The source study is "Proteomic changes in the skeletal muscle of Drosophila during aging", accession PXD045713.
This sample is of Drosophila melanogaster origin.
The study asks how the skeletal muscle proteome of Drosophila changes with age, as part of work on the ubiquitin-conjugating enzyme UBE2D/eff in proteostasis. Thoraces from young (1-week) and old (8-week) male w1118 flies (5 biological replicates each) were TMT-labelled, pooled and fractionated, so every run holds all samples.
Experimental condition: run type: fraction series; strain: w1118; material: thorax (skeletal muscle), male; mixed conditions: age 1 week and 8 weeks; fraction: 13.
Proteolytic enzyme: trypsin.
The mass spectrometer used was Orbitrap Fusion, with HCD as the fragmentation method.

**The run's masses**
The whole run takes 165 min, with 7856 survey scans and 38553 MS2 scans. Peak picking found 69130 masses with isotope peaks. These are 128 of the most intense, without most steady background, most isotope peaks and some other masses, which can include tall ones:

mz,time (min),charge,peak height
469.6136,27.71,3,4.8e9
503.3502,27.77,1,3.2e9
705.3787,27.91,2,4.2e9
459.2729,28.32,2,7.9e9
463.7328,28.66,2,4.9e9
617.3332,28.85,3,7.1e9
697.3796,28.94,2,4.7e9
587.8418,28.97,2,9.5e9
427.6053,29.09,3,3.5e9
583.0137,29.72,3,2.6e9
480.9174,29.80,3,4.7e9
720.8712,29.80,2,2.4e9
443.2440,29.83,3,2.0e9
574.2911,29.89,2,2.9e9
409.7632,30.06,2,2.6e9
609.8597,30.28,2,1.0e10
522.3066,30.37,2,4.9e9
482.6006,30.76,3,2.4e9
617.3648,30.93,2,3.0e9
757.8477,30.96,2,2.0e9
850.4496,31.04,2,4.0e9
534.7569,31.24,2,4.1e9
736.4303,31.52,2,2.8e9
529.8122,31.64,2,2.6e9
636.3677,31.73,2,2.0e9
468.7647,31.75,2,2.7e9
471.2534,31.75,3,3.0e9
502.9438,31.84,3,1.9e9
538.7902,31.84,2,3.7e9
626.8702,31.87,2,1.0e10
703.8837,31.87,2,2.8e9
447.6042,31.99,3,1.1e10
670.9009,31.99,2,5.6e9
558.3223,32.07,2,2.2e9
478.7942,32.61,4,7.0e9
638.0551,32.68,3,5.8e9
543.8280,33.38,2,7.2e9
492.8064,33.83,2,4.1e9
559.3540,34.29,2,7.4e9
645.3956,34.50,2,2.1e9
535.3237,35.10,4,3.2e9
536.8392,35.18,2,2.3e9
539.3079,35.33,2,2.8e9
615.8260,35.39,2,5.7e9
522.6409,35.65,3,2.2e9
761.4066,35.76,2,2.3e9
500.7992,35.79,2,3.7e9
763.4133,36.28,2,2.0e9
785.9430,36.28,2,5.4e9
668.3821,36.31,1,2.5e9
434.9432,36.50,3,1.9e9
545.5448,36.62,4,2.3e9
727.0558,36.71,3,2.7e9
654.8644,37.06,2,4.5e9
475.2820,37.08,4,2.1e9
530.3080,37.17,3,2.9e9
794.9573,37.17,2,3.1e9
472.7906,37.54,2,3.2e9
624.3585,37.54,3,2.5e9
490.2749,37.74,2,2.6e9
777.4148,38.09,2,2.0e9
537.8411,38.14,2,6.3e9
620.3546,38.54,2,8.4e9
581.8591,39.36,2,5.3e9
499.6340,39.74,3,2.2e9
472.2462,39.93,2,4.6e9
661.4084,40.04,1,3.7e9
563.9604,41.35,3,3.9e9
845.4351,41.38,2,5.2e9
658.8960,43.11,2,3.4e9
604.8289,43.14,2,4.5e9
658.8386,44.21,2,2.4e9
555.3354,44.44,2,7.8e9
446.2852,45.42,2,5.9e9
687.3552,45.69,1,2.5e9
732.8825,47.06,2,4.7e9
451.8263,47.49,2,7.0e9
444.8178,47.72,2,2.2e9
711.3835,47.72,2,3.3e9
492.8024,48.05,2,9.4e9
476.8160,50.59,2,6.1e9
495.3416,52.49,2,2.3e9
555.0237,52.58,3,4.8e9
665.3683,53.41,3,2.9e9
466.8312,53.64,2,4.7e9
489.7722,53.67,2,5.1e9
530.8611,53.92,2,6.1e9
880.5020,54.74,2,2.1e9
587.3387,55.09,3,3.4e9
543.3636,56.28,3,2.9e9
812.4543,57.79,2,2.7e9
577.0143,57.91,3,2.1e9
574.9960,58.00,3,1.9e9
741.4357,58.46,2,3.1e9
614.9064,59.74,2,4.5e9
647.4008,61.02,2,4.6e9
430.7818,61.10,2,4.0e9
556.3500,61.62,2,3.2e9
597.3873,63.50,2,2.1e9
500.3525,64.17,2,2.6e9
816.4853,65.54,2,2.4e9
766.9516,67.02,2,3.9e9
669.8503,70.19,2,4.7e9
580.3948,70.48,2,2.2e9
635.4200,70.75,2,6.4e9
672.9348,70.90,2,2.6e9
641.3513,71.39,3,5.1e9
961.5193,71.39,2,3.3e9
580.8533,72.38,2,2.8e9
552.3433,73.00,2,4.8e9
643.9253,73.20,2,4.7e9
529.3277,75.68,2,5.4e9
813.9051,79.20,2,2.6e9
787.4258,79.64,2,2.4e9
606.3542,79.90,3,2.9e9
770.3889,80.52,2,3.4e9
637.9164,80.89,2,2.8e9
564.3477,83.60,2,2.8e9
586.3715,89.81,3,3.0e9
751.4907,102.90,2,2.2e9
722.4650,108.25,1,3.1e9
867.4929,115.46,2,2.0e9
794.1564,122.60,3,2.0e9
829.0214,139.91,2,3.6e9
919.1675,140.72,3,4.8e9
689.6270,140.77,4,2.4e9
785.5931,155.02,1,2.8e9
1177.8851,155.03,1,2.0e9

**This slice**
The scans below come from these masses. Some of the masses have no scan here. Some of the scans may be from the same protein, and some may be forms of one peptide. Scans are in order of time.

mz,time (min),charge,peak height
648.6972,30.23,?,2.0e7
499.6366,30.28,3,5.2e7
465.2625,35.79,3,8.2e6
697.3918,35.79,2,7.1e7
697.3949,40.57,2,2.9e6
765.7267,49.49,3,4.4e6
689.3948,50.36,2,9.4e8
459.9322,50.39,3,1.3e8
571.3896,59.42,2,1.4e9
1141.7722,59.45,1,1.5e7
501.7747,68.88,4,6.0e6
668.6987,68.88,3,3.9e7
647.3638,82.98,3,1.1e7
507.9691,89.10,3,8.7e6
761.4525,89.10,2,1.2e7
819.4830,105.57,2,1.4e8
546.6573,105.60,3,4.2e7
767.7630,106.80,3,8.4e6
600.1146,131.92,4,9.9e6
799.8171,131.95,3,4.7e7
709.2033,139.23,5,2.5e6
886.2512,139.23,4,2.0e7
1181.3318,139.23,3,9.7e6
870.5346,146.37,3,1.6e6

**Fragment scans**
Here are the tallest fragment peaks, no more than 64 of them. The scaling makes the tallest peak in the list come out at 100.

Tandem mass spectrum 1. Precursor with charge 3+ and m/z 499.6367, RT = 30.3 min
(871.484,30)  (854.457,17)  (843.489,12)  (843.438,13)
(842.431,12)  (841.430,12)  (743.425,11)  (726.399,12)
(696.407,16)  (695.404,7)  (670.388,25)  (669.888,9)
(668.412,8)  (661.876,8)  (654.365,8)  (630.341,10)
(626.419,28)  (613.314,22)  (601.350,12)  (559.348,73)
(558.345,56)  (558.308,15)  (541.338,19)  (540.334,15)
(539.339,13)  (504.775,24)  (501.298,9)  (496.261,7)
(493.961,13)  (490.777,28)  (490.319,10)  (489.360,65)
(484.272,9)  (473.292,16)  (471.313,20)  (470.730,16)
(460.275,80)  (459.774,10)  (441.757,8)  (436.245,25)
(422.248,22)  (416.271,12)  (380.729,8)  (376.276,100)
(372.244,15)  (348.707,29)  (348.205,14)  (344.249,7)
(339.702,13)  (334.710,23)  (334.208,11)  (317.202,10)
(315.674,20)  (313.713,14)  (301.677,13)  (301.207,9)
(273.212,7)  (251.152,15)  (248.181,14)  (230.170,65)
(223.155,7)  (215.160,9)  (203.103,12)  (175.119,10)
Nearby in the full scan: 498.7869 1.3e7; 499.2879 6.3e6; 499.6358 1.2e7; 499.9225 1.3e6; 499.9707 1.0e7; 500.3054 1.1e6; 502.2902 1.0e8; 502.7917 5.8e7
Likeliest peptide: (tmt)-RDELQHIK(tmt)
Conf.: near certain, 99%
Protein: IP16893p (CG34242-RA, A1A6X2)
Matched peaks: {"230.170": "cleaved tag", "251.152": "b(2)++", "313.713": "y(3)++", "315.674": "b(3)++", "376.276": "y(1)", "436.245": "b(5)++", "484.272": "b(2)-NH3", "489.360": "y(2)", "493.961": "precursor-NH3+++", "496.261": "b(6)-NH3++", "501.298": "b(2)", "504.775": "b(6)++", "613.314": "b(3)-NH3", "626.419": "y(3)", "630.341": "b(3)", "726.399": "b(4)-NH3", "743.425": "b(4)", "843.489": "a(5)", "854.457": "b(5)-NH3", "871.484": "b(5)"}

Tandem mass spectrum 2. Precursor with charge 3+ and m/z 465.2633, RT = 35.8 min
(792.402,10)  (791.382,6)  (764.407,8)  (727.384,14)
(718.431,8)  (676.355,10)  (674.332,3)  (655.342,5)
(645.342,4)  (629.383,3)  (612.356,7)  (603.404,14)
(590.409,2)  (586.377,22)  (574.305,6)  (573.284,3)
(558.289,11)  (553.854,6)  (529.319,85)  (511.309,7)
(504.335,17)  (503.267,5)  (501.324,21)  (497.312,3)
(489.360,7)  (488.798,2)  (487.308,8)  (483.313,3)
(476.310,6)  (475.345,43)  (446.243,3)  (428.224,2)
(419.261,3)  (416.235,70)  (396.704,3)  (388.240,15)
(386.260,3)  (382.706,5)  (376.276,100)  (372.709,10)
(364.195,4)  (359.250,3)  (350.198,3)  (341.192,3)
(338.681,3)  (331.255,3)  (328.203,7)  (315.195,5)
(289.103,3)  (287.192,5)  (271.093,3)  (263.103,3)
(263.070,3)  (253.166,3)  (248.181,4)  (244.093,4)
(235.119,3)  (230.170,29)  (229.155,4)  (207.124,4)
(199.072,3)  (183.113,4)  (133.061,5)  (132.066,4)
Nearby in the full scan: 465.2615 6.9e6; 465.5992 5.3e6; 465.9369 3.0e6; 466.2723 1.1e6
Likeliest peptide: (tmt)-GELM(ox)DQVK(tmt)
Conf.: near certain, 99%
Protein: Mitochondrial import inner membrane translocase subunit (Dmel\CG34132, Q0E8V7)
Matched peaks: {"230.170": "cleaved tag", "244.093": "DQ internal", "263.070": "M(ox)D internal", "287.192": "b(1)", "359.250": "y(1)-NH3", "376.276": "y(1)", "388.240": "a(2)", "416.235": "b(2)", "475.345": "y(2)", "501.324": "a(3)", "511.309": "b(3)-H2O", "529.319": "b(3)", "586.377": "y(3)-NH3", "603.404": "y(3)", "612.356": "b(4)-CH4SO", "676.355": "b(4)", "718.431": "y(4)", "727.384": "b(5)-CH4SO", "791.382": "b(5)"}

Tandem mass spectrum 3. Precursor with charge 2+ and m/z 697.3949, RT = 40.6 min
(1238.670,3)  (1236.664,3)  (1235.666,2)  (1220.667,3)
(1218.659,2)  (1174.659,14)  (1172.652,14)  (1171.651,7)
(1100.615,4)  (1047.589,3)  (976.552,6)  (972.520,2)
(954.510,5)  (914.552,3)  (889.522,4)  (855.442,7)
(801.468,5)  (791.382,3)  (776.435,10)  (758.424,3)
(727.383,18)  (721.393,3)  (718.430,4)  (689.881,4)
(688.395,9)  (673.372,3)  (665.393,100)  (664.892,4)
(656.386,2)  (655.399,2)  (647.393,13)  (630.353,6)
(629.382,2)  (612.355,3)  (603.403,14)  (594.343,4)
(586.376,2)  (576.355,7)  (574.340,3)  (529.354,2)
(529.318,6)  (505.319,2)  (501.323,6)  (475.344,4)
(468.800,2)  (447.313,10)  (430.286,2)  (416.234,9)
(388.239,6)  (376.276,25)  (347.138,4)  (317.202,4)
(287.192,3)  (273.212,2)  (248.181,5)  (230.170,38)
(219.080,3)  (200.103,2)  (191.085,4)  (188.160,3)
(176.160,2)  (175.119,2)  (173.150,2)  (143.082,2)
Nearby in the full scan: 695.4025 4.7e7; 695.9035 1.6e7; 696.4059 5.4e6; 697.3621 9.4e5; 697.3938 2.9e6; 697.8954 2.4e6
Same neutral mass as scan 2, at another charge, but 5 min later. Shared peaks include that scan's b(1), b(2), b(3), b(5), y(1), y(2), y(3) and y(4).
Likeliest peptide: (tmt)-GELM(ox)DQVK(tmt)
Conf.: near certain, 99%
Protein: Mitochondrial import inner membrane translocase subunit (Dmel\CG34132, Q0E8V7)
Matched peaks: {"230.170": "cleaved tag", "287.192": "b(1)", "376.276": "y(1)", "388.239": "a(2)", "416.234": "b(2)", "475.344": "y(2)", "501.323": "a(3)", "529.318": "b(3)", "586.376": "y(3)-NH3", "603.403": "y(3)", "612.355": "b(4)-CH4SO", "665.393": "precursor-CH4SO++", "718.430": "y(4)", "727.383": "b(5)-CH4SO", "791.382": "b(5)", "801.468": "y(5)-CH4SO", "855.442": "b(6)-CH4SO", "914.552": "y(6)-CH4SO", "954.510": "b(7)-CH4SO"}

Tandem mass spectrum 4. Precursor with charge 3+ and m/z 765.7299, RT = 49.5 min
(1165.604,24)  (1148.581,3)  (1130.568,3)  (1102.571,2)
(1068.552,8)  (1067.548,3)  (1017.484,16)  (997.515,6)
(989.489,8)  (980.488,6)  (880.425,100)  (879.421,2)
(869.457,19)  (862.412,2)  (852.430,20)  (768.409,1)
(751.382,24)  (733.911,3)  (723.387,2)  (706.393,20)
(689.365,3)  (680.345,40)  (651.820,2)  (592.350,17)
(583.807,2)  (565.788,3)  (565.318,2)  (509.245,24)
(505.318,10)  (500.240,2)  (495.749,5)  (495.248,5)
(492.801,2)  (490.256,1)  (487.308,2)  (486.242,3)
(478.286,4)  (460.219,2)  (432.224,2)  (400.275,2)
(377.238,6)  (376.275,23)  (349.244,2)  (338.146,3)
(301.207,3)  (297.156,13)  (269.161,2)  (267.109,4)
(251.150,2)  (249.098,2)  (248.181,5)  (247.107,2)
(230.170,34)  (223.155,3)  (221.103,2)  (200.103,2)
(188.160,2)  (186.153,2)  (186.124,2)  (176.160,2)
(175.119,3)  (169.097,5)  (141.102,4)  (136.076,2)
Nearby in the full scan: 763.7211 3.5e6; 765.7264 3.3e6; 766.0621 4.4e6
Likeliest peptide: (tmt)-FTSDAEHLPAQYNSEK(tmt)
Conf.: near certain, 99%
Protein: Ectopic P granules protein 5 homolog (Epg5, Q9VE34)
Matched peaks: {"136.076": "immonium Y", "141.102": "PA-CO internal", "169.097": "PA internal", "200.103": "AQ internal", "223.155": "HL-CO internal", "230.170": "cleaved tag", "249.098": "EH-H2O internal", "251.150": "HL internal", "267.109": "EH internal", "297.156": "PAQ internal", "338.146": "AEH internal", "349.244": "a(1)", "376.275": "y(1)", "377.238": "b(1)", "460.219": "PAQY internal", "478.286": "b(2)", "487.308": "y(2)-H2O", "490.256": "y(6)-H2O++", "500.240": "b(7)-H2O++", "505.318": "y(2)", "509.245": "b(7)++", "565.318": "b(3)", "565.788": "b(8)++", "592.350": "y(3)", "680.345": "b(4)", "689.365": "y(4)-NH3", "706.393": "y(4)", "723.387": "a(5)", "751.382": "b(5)", "852.430": "a(6)", "862.412": "b(6)-H2O", "869.457": "y(5)", "880.425": "b(6)", "980.488": "y(6)-NH3", "989.489": "a(7)", "997.515": "y(6)", "1017.484": "b(7)", "1068.552": "y(7)", "1102.571": "a(8)", "1130.568": "b(8)", "1148.581": "y(8)-NH3", "1165.604": "y(8)"}

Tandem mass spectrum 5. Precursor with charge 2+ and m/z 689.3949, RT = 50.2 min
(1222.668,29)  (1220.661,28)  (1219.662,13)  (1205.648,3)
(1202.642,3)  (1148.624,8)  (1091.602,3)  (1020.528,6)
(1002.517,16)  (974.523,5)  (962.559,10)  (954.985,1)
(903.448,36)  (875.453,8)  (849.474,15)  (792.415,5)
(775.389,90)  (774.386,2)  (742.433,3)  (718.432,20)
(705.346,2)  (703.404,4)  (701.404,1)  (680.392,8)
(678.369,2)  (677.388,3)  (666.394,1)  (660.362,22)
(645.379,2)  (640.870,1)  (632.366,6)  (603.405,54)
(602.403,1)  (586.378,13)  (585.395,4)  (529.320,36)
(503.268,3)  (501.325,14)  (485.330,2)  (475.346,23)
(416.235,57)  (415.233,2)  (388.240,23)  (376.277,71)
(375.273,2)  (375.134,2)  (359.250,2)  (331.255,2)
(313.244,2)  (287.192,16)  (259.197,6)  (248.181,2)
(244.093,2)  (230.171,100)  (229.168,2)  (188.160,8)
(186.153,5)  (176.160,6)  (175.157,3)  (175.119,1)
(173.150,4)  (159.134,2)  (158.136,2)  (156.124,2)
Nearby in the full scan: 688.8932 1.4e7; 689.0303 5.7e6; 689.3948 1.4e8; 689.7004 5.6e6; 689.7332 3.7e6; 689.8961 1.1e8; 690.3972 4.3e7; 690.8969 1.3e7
Relative to scan 2, the neutral mass is about 15.99 Da lighter. Recurring here: scan 2's b(1), b(2), b(3), y(1), y(2), y(3) and y(4). Shifted by that mass: scan 2's b(4) to 660.362, b(5) to 775.389.
Likeliest peptide: (tmt)-GELMDQVK(tmt)
Conf.: near certain, 99%
Protein: Mitochondrial import inner membrane translocase subunit (Dmel\CG34132, Q0E8V7)
Matched peaks: {"230.171": "cleaved tag", "244.093": "DQ internal", "259.197": "a(1)", "287.192": "b(1)", "359.250": "y(1)-NH3", "375.134": "MDQ internal", "376.277": "y(1)", "388.240": "a(2)", "416.235": "b(2)", "475.346": "y(2)", "501.325": "a(3)", "529.320": "b(3)", "585.395": "y(3)-H2O", "586.378": "y(3)-NH3", "603.405": "y(3)", "632.366": "a(4)", "660.362": "b(4)", "680.392": "precursor-H2O++", "701.404": "y(4)-NH3", "718.432": "y(4)", "775.389": "b(5)", "849.474": "y(5)", "875.453": "a(6)", "903.448": "b(6)", "962.559": "y(6)", "974.523": "a(7)", "1002.517": "b(7)", "1091.602": "y(7)"}

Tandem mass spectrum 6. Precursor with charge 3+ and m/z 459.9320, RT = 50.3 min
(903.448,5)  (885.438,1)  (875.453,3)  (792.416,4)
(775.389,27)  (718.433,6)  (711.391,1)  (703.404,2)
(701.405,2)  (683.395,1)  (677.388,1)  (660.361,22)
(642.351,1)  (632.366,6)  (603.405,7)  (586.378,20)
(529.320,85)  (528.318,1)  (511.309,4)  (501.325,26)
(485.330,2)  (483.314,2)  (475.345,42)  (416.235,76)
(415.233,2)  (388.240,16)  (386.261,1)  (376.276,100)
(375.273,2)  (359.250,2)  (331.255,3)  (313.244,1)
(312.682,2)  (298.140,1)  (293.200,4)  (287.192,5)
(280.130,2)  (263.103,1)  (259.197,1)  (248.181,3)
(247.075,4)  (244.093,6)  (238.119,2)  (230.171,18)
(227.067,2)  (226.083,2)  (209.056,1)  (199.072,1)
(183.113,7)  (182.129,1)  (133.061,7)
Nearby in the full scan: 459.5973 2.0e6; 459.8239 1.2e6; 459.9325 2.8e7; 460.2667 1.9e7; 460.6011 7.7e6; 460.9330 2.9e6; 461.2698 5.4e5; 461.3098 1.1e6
The same neutral mass as scan 5, in a different charge state and at about the same time. Shared peaks include scan 5's b(3), b(4), b(5), b(6), y(1), y(2), y(3) and y(4).
Likeliest peptide: (tmt)-GELMDQVK(tmt)
Conf.: near certain, 99%
Protein: Mitochondrial import inner membrane translocase subunit (Dmel\CG34132, Q0E8V7)
Matched peaks: {"230.171": "cleaved tag", "244.093": "DQ internal", "247.075": "MD internal", "259.197": "a(1)", "287.192": "b(1)", "359.250": "y(1)-NH3", "376.276": "y(1)", "388.240": "a(2)", "416.235": "b(2)", "475.345": "y(2)", "501.325": "a(3)", "511.309": "b(3)-H2O", "529.320": "b(3)", "586.378": "y(3)-NH3", "603.405": "y(3)", "632.366": "a(4)", "642.351": "b(4)-H2O", "660.361": "b(4)", "701.405": "y(4)-NH3", "718.433": "y(4)", "775.389": "b(5)", "875.453": "a(6)", "885.438": "b(6)-H2O", "903.448": "b(6)"}

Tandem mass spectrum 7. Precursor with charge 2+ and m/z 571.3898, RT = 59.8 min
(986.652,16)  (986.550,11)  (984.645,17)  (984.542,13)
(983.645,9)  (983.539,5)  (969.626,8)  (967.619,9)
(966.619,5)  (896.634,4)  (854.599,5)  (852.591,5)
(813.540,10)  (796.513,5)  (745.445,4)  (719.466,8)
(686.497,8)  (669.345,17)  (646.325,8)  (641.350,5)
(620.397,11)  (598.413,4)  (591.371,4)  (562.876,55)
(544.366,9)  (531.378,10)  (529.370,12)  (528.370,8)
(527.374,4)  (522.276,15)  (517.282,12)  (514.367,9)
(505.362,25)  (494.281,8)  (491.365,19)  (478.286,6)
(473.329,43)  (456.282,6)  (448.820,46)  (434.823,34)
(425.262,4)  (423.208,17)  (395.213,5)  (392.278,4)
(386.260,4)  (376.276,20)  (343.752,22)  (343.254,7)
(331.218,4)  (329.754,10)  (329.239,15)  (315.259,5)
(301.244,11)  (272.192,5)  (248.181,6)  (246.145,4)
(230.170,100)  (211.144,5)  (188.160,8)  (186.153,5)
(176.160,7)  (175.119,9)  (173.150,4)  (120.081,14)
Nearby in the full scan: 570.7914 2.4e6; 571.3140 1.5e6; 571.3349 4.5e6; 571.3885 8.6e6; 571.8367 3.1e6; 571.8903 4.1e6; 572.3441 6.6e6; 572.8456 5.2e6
Likeliest peptide: (tmt)-LLAAPAK(tmt)
Conf.: very likely, 85%
Protein: Ankyrin-repeat, SH3-domain, and Proline-rich-region containing protein, isoform B (ASPP, Q86BG1)
Matched peaks: {"230.170": "cleaved tag", "315.259": "a(1)", "343.254": "b(1)", "376.276": "y(1)", "527.374": "b(3)", "544.366": "y(3)", "562.876": "precursor-NH3++", "598.413": "b(4)"}

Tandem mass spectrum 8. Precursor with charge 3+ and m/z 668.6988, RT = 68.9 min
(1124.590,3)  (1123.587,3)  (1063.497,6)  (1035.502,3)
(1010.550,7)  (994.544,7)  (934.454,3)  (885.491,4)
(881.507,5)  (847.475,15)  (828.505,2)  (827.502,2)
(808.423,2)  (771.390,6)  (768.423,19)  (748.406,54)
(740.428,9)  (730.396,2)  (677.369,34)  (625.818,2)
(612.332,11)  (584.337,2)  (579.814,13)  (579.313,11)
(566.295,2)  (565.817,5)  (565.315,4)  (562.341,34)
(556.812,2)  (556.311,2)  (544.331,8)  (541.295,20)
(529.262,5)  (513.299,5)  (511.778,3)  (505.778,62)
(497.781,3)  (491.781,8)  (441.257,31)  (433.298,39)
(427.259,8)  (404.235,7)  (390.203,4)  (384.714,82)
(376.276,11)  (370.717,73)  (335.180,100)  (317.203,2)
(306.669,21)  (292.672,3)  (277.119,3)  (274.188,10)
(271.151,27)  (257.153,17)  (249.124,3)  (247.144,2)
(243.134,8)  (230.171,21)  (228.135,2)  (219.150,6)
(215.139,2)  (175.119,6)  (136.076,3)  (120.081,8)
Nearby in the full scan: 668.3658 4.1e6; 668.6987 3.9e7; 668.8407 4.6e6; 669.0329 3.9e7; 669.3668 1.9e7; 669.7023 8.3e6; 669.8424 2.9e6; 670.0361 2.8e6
Likeliest peptide: (tmt)-SSHAGVLEFVADEGK(tmt)
Conf.: near certain, 99%
Protein: Ubiquitin fusion degradation protein 1 homolog (Ufd1, Q9VTF9)
Matched peaks: {"120.081": "immonium F", "215.139": "LE-CO internal", "219.150": "FV-CO internal", "228.135": "AGV internal", "230.171": "cleaved tag", "243.134": "LE internal", "247.144": "FV internal", "249.124": "EF-CO internal", "271.151": "b(3)++", "277.119": "EF internal", "306.669": "b(4)++", "317.203": "b(1)", "335.180": "b(5)++", "376.276": "y(1)", "384.714": "b(6)++", "390.203": "LEF internal", "404.235": "b(2)", "433.298": "y(2)", "441.257": "b(7)++", "497.781": "y(7)++", "505.778": "b(8)++", "513.299": "a(3)", "541.295": "b(3)", "544.331": "y(3)-H2O", "562.341": "y(3)", "579.313": "b(9)++", "579.814": "b(9)++ isotope", "584.337": "a(4)", "612.332": "b(4)", "677.369": "y(4)", "730.396": "y(5)-H2O", "740.428": "a(6)", "748.406": "y(5)", "768.423": "b(6)", "847.475": "y(6)", "881.507": "b(7)", "994.544": "y(7)", "1010.550": "b(8)", "1123.587": "y(8)", "1124.590": "y(8) isotope"}

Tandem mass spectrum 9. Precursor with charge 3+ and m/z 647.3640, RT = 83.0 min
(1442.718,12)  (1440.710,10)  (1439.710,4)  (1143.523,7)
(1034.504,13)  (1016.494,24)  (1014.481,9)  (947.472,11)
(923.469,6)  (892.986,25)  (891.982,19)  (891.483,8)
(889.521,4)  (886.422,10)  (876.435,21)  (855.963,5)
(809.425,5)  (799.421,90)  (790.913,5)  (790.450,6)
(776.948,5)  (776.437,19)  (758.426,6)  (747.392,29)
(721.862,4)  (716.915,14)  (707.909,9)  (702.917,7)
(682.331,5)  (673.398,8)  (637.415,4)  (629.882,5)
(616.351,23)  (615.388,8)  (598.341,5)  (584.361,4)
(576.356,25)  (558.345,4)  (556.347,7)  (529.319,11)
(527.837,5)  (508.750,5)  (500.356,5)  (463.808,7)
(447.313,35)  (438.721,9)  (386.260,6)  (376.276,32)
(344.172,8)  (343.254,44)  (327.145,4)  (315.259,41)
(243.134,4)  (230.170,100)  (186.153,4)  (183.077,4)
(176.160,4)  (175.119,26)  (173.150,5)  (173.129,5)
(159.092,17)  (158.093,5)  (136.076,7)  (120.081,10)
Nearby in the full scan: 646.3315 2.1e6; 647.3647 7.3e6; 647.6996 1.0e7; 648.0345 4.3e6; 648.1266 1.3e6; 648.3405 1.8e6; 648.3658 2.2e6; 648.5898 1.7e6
Likeliest peptide: (tmt)-IPK(tmt)EQGFSSFWR
Conf.: near certain, 99%
Protein: ADP,ATP carrier protein (sesB, Q26365)
Matched peaks: {"120.081": "immonium F", "158.093": "y(1)-NH3", "159.092": "immonium W", "175.119": "y(1)", "230.170": "cleaved tag", "315.259": "a(1)", "343.254": "b(1)", "344.172": "y(2)-NH3", "463.808": "b(4)++", "527.837": "b(5)++", "556.347": "b(6)++", "584.361": "PK(tmt)E internal", "629.882": "b(7)++", "673.398": "b(8)++", "682.331": "y(5)", "707.909": "b(9)-H2O++", "716.915": "b(9)++", "790.450": "b(10)++", "790.913": "y(11)-NH3++", "799.421": "y(11)++", "886.422": "y(7)", "1014.481": "y(8)", "1143.523": "y(9)"}

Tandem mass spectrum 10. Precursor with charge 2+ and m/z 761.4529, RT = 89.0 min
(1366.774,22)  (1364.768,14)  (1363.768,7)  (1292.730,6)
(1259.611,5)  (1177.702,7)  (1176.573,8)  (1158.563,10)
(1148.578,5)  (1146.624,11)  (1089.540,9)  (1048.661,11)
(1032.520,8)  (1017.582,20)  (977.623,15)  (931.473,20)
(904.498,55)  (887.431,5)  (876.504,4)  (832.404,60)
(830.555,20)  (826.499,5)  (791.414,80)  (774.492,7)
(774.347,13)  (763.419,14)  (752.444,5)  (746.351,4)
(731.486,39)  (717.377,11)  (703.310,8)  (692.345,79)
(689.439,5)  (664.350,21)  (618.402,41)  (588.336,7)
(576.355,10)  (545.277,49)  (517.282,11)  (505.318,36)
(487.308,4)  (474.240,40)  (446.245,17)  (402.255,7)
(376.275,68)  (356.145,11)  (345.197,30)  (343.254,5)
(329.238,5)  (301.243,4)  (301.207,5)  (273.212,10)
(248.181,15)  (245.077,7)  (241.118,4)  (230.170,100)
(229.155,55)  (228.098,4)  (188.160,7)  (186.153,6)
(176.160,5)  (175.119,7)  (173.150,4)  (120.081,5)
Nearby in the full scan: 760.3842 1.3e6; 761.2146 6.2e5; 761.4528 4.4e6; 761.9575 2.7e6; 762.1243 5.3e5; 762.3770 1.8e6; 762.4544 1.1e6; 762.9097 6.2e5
Likeliest peptide: (tmt)-DEAFVIIEK(tmt)
Conf.: near certain, 99%
Protein: Organic cation transporter protein (Orct, Q9VCA2)
Matched peaks: {"120.081": "immonium F", "230.170": "cleaved tag", "345.197": "b(1)", "376.275": "y(1)", "446.245": "a(2)", "474.240": "b(2)", "487.308": "y(2)-H2O", "505.318": "y(2)", "517.282": "a(3)", "545.277": "b(3)", "618.402": "y(3)", "664.350": "a(4)", "692.345": "b(4)", "731.486": "y(4)", "752.444": "precursor-H2O++", "763.419": "a(5)", "791.414": "b(5)", "830.555": "y(5)", "876.504": "a(6)", "904.498": "b(6)", "977.623": "y(6)", "1017.582": "b(7)", "1048.661": "y(7)", "1146.624": "b(8)", "1177.702": "y(8)"}

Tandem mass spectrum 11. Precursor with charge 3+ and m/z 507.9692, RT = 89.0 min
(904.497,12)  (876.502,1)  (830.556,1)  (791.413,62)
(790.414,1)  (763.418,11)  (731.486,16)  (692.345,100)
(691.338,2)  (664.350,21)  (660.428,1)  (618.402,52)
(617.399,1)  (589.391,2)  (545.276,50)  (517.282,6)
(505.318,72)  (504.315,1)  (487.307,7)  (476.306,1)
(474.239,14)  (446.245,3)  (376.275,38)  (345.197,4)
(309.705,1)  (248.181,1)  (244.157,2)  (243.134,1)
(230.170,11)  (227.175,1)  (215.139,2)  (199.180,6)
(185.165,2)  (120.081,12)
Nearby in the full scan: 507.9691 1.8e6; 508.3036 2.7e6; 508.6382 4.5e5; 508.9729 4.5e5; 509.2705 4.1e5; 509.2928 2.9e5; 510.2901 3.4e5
Same neutral mass as scan 10, at another charge and at about the same time. Shared peaks include that scan's b(4), b(5), b(6), y(1), y(2), y(3), y(4) and y(5).
Likeliest peptide: (tmt)-DEAFVIIEK(tmt)
Conf.: near certain, 99%
Protein: Organic cation transporter protein (Orct, Q9VCA2)
Matched peaks: {"120.081": "immonium F", "199.180": "II-CO internal", "215.139": "IE-CO internal", "227.175": "II internal", "230.170": "cleaved tag", "243.134": "IE internal", "244.157": "y(2)-H2O++", "309.705": "y(3)++", "345.197": "b(1)", "376.275": "y(1)", "446.245": "a(2)", "474.239": "b(2)", "487.307": "y(2)-H2O", "505.318": "y(2)", "517.282": "a(3)", "545.276": "b(3)", "618.402": "y(3)", "664.350": "a(4)", "692.345": "b(4)", "731.486": "y(4)", "763.418": "a(5)", "791.413": "b(5)", "830.556": "y(5)", "876.502": "a(6)", "904.497": "b(6)"}

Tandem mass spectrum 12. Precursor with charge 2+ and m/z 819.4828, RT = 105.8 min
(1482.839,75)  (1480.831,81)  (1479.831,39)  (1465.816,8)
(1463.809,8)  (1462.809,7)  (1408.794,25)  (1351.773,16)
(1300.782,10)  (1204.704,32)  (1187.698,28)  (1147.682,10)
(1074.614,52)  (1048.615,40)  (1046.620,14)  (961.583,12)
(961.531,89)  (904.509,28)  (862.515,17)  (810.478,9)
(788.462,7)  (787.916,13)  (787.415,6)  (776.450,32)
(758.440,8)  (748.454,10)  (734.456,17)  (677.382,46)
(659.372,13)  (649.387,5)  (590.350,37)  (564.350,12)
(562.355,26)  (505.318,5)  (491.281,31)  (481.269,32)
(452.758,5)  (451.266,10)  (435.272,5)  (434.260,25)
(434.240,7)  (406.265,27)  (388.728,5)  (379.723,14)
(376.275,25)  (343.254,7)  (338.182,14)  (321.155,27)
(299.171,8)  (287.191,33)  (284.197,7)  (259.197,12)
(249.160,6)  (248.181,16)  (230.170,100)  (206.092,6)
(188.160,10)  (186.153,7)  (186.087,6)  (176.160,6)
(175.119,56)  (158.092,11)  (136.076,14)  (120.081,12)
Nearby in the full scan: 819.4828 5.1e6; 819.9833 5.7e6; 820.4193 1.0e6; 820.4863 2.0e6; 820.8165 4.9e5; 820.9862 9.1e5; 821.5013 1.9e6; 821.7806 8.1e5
Likeliest peptide: (tmt)-GFGVSVQGIIIYR
Conf.: near certain, 99%
Protein: ADP,ATP carrier protein (sesB, Q26365)
Matched peaks: {"120.081": "immonium F", "136.076": "immonium Y", "158.092": "y(1)-NH3", "175.119": "y(1)", "186.087": "QG internal", "230.170": "cleaved tag", "259.197": "a(1)", "284.197": "GII internal", "287.191": "b(1)", "299.171": "QGI internal", "321.155": "y(2)-NH3", "338.182": "y(2)", "406.265": "a(2)", "434.240": "y(3)-NH3", "434.260": "b(2)", "451.266": "y(3)", "491.281": "b(3)", "562.355": "a(4)", "564.350": "y(4)", "590.350": "b(4)", "649.387": "a(5)", "659.372": "b(5)-H2O", "677.382": "b(5)", "734.456": "y(6)", "748.454": "a(6)", "758.440": "b(6)-H2O", "776.450": "b(6)", "810.478": "precursor-H2O++", "862.515": "y(7)", "904.509": "b(7)", "961.531": "b(8)", "961.583": "y(8)", "1046.620": "a(9)", "1048.615": "y(9)", "1074.614": "b(9)", "1147.682": "y(10)", "1187.698": "b(10)", "1204.704": "y(11)", "1300.782": "b(11)", "1351.773": "y(12)"}

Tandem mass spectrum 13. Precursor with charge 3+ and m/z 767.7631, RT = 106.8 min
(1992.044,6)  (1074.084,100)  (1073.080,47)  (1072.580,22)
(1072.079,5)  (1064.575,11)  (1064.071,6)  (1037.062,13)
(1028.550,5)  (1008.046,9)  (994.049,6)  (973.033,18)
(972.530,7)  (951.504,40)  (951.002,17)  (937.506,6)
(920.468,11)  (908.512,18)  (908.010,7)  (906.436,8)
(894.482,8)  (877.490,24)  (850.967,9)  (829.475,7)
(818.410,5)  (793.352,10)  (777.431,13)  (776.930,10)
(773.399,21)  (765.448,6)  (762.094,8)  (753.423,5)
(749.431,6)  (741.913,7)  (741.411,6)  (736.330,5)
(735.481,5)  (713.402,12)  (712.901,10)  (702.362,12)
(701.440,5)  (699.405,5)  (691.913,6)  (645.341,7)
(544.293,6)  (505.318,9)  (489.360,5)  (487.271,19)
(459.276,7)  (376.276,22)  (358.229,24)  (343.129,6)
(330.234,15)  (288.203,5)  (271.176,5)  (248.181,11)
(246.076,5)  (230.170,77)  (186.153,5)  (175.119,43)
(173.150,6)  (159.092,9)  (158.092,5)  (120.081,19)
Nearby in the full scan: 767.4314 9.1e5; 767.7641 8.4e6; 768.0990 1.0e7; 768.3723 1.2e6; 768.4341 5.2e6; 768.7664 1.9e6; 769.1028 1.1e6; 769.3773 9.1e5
Likeliest peptide: (tmt)-QEGTGAFFK(tmt)GAFSNILR
Conf.: near certain, 99%
Protein: ADP,ATP carrier protein (sesB, Q26365)
Matched peaks: {"120.081": "immonium F", "158.092": "y(1)-NH3", "175.119": "y(1)", "230.170": "cleaved tag", "271.176": "y(2)-NH3", "288.203": "y(2)", "330.234": "a(1)", "358.229": "b(1)", "459.276": "a(2)", "487.271": "b(2)", "544.293": "b(3)", "645.341": "b(4)", "702.362": "b(5)", "712.901": "b(9)++", "713.402": "b(9)++ isotope", "741.411": "b(10)++", "741.913": "b(10)++ isotope", "749.431": "y(6)", "762.094": "precursor-NH3+++", "773.399": "b(6)", "776.930": "b(11)++", "777.431": "b(11)++ isotope", "877.490": "y(8)", "908.010": "y(15)++", "920.468": "b(7)", "951.002": "b(14)++", "972.530": "y(16)++"}

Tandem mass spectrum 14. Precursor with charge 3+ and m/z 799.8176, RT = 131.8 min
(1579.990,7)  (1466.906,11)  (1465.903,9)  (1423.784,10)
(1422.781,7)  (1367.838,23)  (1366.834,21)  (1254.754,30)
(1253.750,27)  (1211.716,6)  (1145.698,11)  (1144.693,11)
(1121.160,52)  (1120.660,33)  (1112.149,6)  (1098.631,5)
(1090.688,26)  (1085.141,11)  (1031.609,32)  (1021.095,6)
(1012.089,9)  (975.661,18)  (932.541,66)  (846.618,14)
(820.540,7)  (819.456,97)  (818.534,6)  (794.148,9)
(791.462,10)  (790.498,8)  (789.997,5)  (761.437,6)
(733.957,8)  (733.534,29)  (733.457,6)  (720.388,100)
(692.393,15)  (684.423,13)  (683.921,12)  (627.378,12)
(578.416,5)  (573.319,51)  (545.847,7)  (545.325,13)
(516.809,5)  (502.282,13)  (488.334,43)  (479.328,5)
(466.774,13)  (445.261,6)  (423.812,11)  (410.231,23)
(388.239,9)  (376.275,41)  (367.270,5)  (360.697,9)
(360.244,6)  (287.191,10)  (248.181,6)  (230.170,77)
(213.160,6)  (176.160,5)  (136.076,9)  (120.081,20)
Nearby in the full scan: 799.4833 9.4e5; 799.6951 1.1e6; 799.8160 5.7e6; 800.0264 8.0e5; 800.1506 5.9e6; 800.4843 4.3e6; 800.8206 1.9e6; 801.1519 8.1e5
Likeliest peptide: (tmt)-GTGGAFVLVLYDEIK(tmt)K(tmt)
Conf.: near certain, 99%
Protein: ADP,ATP carrier protein (sesB, Q26365)
Matched peaks: {"120.081": "immonium F", "136.076": "immonium Y", "213.160": "VL internal", "230.170": "cleaved tag", "287.191": "b(1)", "360.244": "a(2)", "367.270": "y(2)++", "376.275": "y(1)", "388.239": "b(2)", "423.812": "y(3)++", "445.261": "b(3)", "479.328": "y(4)-H2O++", "488.334": "y(4)++", "502.282": "b(4)", "545.325": "a(5)", "545.847": "y(5)++", "573.319": "b(5)", "627.378": "y(6)++", "683.921": "y(7)++", "684.423": "y(7)++ isotope", "692.393": "a(6)", "720.388": "b(6)", "733.457": "y(8)++", "733.534": "y(2)", "733.957": "y(8)++ isotope", "789.997": "y(9)++", "790.498": "y(9)++ isotope", "791.462": "a(7)", "794.148": "precursor-NH3+++", "819.456": "b(7)", "846.618": "y(3)", "932.541": "b(8)", "975.661": "y(4)", "1031.609": "b(9)", "1090.688": "y(5)", "1144.693": "b(10)", "1145.698": "b(10) isotope", "1253.750": "y(6)", "1254.754": "y(6) isotope", "1366.834": "y(7)", "1367.838": "y(7) isotope", "1422.781": "b(12)", "1423.784": "b(12) isotope", "1465.903": "y(8)", "1466.906": "y(8) isotope"}

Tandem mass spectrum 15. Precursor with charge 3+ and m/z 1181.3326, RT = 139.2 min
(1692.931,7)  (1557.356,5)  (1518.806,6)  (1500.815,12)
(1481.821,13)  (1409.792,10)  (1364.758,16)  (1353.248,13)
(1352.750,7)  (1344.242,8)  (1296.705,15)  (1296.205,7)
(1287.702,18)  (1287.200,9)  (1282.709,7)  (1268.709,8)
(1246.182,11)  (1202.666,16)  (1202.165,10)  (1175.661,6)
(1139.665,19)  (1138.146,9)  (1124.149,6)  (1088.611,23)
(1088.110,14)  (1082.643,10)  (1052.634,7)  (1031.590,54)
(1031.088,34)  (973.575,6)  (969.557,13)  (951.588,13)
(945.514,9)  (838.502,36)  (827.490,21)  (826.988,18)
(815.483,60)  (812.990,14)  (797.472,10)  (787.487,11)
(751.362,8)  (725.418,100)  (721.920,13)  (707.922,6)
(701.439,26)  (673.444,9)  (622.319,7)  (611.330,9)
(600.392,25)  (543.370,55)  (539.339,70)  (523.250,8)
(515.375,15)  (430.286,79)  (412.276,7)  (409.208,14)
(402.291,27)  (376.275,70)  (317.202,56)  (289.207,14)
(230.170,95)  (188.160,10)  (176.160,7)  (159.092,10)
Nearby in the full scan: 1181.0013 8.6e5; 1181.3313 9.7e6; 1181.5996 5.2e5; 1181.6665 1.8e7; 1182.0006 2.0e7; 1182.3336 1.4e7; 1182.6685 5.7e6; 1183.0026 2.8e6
Likeliest peptide: (tmt)-SLIGTNPGLGFRPLPPVDNVESTLIWYK(tmt)
Conf.: near certain, 99%
Protein: Sodium/potassium-transporting ATPase subunit beta-2 (nrv2, Q24048)
Matched peaks: {"159.092": "immonium W", "230.170": "cleaved tag", "289.207": "a(1)", "317.202": "b(1)", "376.275": "y(1)", "402.291": "a(2)", "409.208": "PPVD internal", "412.276": "b(2)-H2O", "430.286": "b(2)", "515.375": "a(3)", "523.250": "PPVDN internal", "539.339": "y(2)", "543.370": "b(3)", "600.392": "b(4)", "622.319": "PPVDNV internal", "673.444": "a(5)", "701.439": "b(5)", "721.920": "b(12)++", "725.418": "y(3)", "787.487": "a(6)", "797.472": "b(6)-H2O", "815.483": "b(6)", "826.988": "b(14)++", "827.490": "b(14)++ isotope", "838.502": "y(4)", "945.514": "y(14)++", "951.588": "y(5)", "969.557": "b(8)", "973.575": "b(17)++", "1031.088": "b(18)++", "1031.590": "b(18)++ isotope", "1052.634": "y(6)", "1082.643": "b(9)", "1088.110": "b(19)++", "1088.611": "b(19)++ isotope", "1139.665": "b(10)", "1175.661": "precursor-NH3+++", "1202.165": "b(21)++", "1202.666": "b(21)++ isotope", "1268.709": "y(8)", "1287.702": "b(23)-NH3++", "1296.205": "b(23)++", "1296.705": "b(23)++ isotope", "1344.242": "b(24)-NH3++", "1352.750": "b(24)++", "1353.248": "b(24)++ isotope", "1481.821": "y(10)"}

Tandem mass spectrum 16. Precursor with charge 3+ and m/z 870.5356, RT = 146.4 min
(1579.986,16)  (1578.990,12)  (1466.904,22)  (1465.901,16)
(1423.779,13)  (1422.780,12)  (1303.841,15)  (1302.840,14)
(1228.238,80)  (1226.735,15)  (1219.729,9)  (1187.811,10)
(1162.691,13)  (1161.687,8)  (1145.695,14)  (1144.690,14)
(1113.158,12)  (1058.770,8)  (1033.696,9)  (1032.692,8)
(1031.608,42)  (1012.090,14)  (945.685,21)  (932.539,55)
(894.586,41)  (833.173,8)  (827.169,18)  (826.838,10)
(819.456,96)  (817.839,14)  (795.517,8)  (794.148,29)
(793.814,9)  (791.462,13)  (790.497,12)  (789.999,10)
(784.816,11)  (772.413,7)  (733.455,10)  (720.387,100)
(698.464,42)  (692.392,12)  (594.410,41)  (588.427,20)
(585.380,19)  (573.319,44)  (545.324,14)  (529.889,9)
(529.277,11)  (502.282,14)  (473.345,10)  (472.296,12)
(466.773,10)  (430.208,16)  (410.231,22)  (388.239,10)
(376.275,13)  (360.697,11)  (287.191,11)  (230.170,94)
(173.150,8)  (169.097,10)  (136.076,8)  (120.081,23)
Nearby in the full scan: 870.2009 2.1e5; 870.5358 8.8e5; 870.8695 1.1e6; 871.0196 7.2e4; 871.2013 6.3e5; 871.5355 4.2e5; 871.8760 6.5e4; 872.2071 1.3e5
Compared with scan 14, this peptide measures about 212.15 Da heavier. Shared peaks include that scan's b(4), b(5), b(6), b(7), b(8), b(9), b(10) and b(12). Shifted by that mass, divided by the ion's charge: that scan's y(1) to 588.427 (y(3) here), y(2) to 945.685 (y(4) here), y(2)++ to 473.345 (y(4)++ here), y(3) to 1058.770 (y(5) here), y(3)++ to 529.889 (y(5)++ here).
Likeliest peptide: (tmt)-GTGGAFVLVLYDEIK(tmt)K(tmt)VL
Conf.: near certain, 99%
Protein: ADP,ATP carrier protein (sesB, Q26365)
Matched peaks: {"120.081": "immonium F", "136.076": "immonium Y", "230.170": "cleaved tag", "287.191": "b(1)", "388.239": "b(2)", "473.345": "y(4)++", "502.282": "b(4)", "529.889": "y(5)++", "545.324": "a(5)", "573.319": "b(5)", "588.427": "y(3)", "594.410": "y(6)++", "692.392": "a(6)", "720.387": "b(6)", "733.455": "y(8)++", "789.999": "y(9)++", "790.497": "y(9)++ isotope", "791.462": "a(7)", "819.456": "b(7)", "932.539": "b(8)", "945.685": "y(4)", "1031.608": "b(9)", "1058.770": "y(5)", "1144.690": "b(10)", "1145.695": "b(10) isotope", "1187.811": "y(6)", "1302.840": "y(7)", "1303.841": "y(7) isotope", "1422.780": "b(12)", "1423.779": "b(12) isotope", "1465.901": "y(8)", "1466.904": "y(8) isotope", "1578.990": "y(9)", "1579.986": "y(9) isotope"}

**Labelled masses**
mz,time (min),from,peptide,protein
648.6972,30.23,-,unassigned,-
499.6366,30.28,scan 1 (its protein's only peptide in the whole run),(tmt)-RDELQHIK(tmt),IP16893p (A1A6X2) (rests on one peptide)
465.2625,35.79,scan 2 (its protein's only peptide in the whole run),(tmt)-GELM(ox)DQVK(tmt),Mitochondrial import inner membrane translocase subunit (Q0E8V7) (rests on one peptide)
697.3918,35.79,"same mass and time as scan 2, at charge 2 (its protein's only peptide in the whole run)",(tmt)-GELM(ox)DQVK(tmt),Mitochondrial import inner membrane translocase subunit (Q0E8V7) (rests on one peptide)
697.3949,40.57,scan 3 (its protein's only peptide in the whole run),(tmt)-GELM(ox)DQVK(tmt),Mitochondrial import inner membrane translocase subunit (Q0E8V7) (rests on one peptide)
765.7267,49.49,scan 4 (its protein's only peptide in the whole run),(tmt)-FTSDAEHLPAQYNSEK(tmt),Epg5 (rests on one peptide)
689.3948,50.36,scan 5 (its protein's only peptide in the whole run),(tmt)-GELMDQVK(tmt),Mitochondrial import inner membrane translocase subunit (Q0E8V7) (rests on one peptide)
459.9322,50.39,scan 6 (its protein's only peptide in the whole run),(tmt)-GELMDQVK(tmt),Mitochondrial import inner membrane translocase subunit (Q0E8V7) (rests on one peptide)
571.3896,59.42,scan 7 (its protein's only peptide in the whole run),(tmt)-LLAAPAK(tmt),ASPP (rests on one peptide)
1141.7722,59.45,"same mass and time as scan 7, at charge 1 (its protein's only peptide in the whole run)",(tmt)-LLAAPAK(tmt),ASPP (rests on one peptide)
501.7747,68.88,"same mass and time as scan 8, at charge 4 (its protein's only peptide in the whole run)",(tmt)-SSHAGVLEFVADEGK(tmt),Ufd1 (rests on one peptide)
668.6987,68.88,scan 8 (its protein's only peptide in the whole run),(tmt)-SSHAGVLEFVADEGK(tmt),Ufd1 (rests on one peptide)
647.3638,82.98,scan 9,(tmt)-IPK(tmt)EQGFSSFWR,sesB
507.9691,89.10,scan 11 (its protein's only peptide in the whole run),(tmt)-DEAFVIIEK(tmt),Orct (rests on one peptide)
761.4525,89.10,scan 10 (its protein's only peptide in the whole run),(tmt)-DEAFVIIEK(tmt),Orct (rests on one peptide)
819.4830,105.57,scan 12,(tmt)-GFGVSVQGIIIYR,sesB
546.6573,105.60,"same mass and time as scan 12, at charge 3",(tmt)-GFGVSVQGIIIYR,sesB
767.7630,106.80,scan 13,(tmt)-QEGTGAFFK(tmt)GAFSNILR,sesB
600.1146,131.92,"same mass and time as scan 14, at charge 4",(tmt)-GTGGAFVLVLYDEIK(tmt)K(tmt),sesB
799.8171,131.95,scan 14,(tmt)-GTGGAFVLVLYDEIK(tmt)K(tmt),sesB
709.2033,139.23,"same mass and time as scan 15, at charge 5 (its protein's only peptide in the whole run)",(tmt)-SLIGTNPGLGFRPLPPVDNVESTLIWYK(tmt),nrv2 (rests on one peptide)
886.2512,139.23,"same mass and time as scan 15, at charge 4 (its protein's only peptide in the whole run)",(tmt)-SLIGTNPGLGFRPLPPVDNVESTLIWYK(tmt),nrv2 (rests on one peptide)
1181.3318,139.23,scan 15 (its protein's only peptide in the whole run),(tmt)-SLIGTNPGLGFRPLPPVDNVESTLIWYK(tmt),nrv2 (rests on one peptide)
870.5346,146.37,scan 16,(tmt)-GTGGAFVLVLYDEIK(tmt)K(tmt)VL,sesB

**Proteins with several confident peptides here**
- Scans 9, 12, 13, 14 and 16: 5 peptides of ADP,ATP carrier protein (sesB, Q26365). These scans cover residues 76-87, 190-202 and 278-312 of its 312 residues.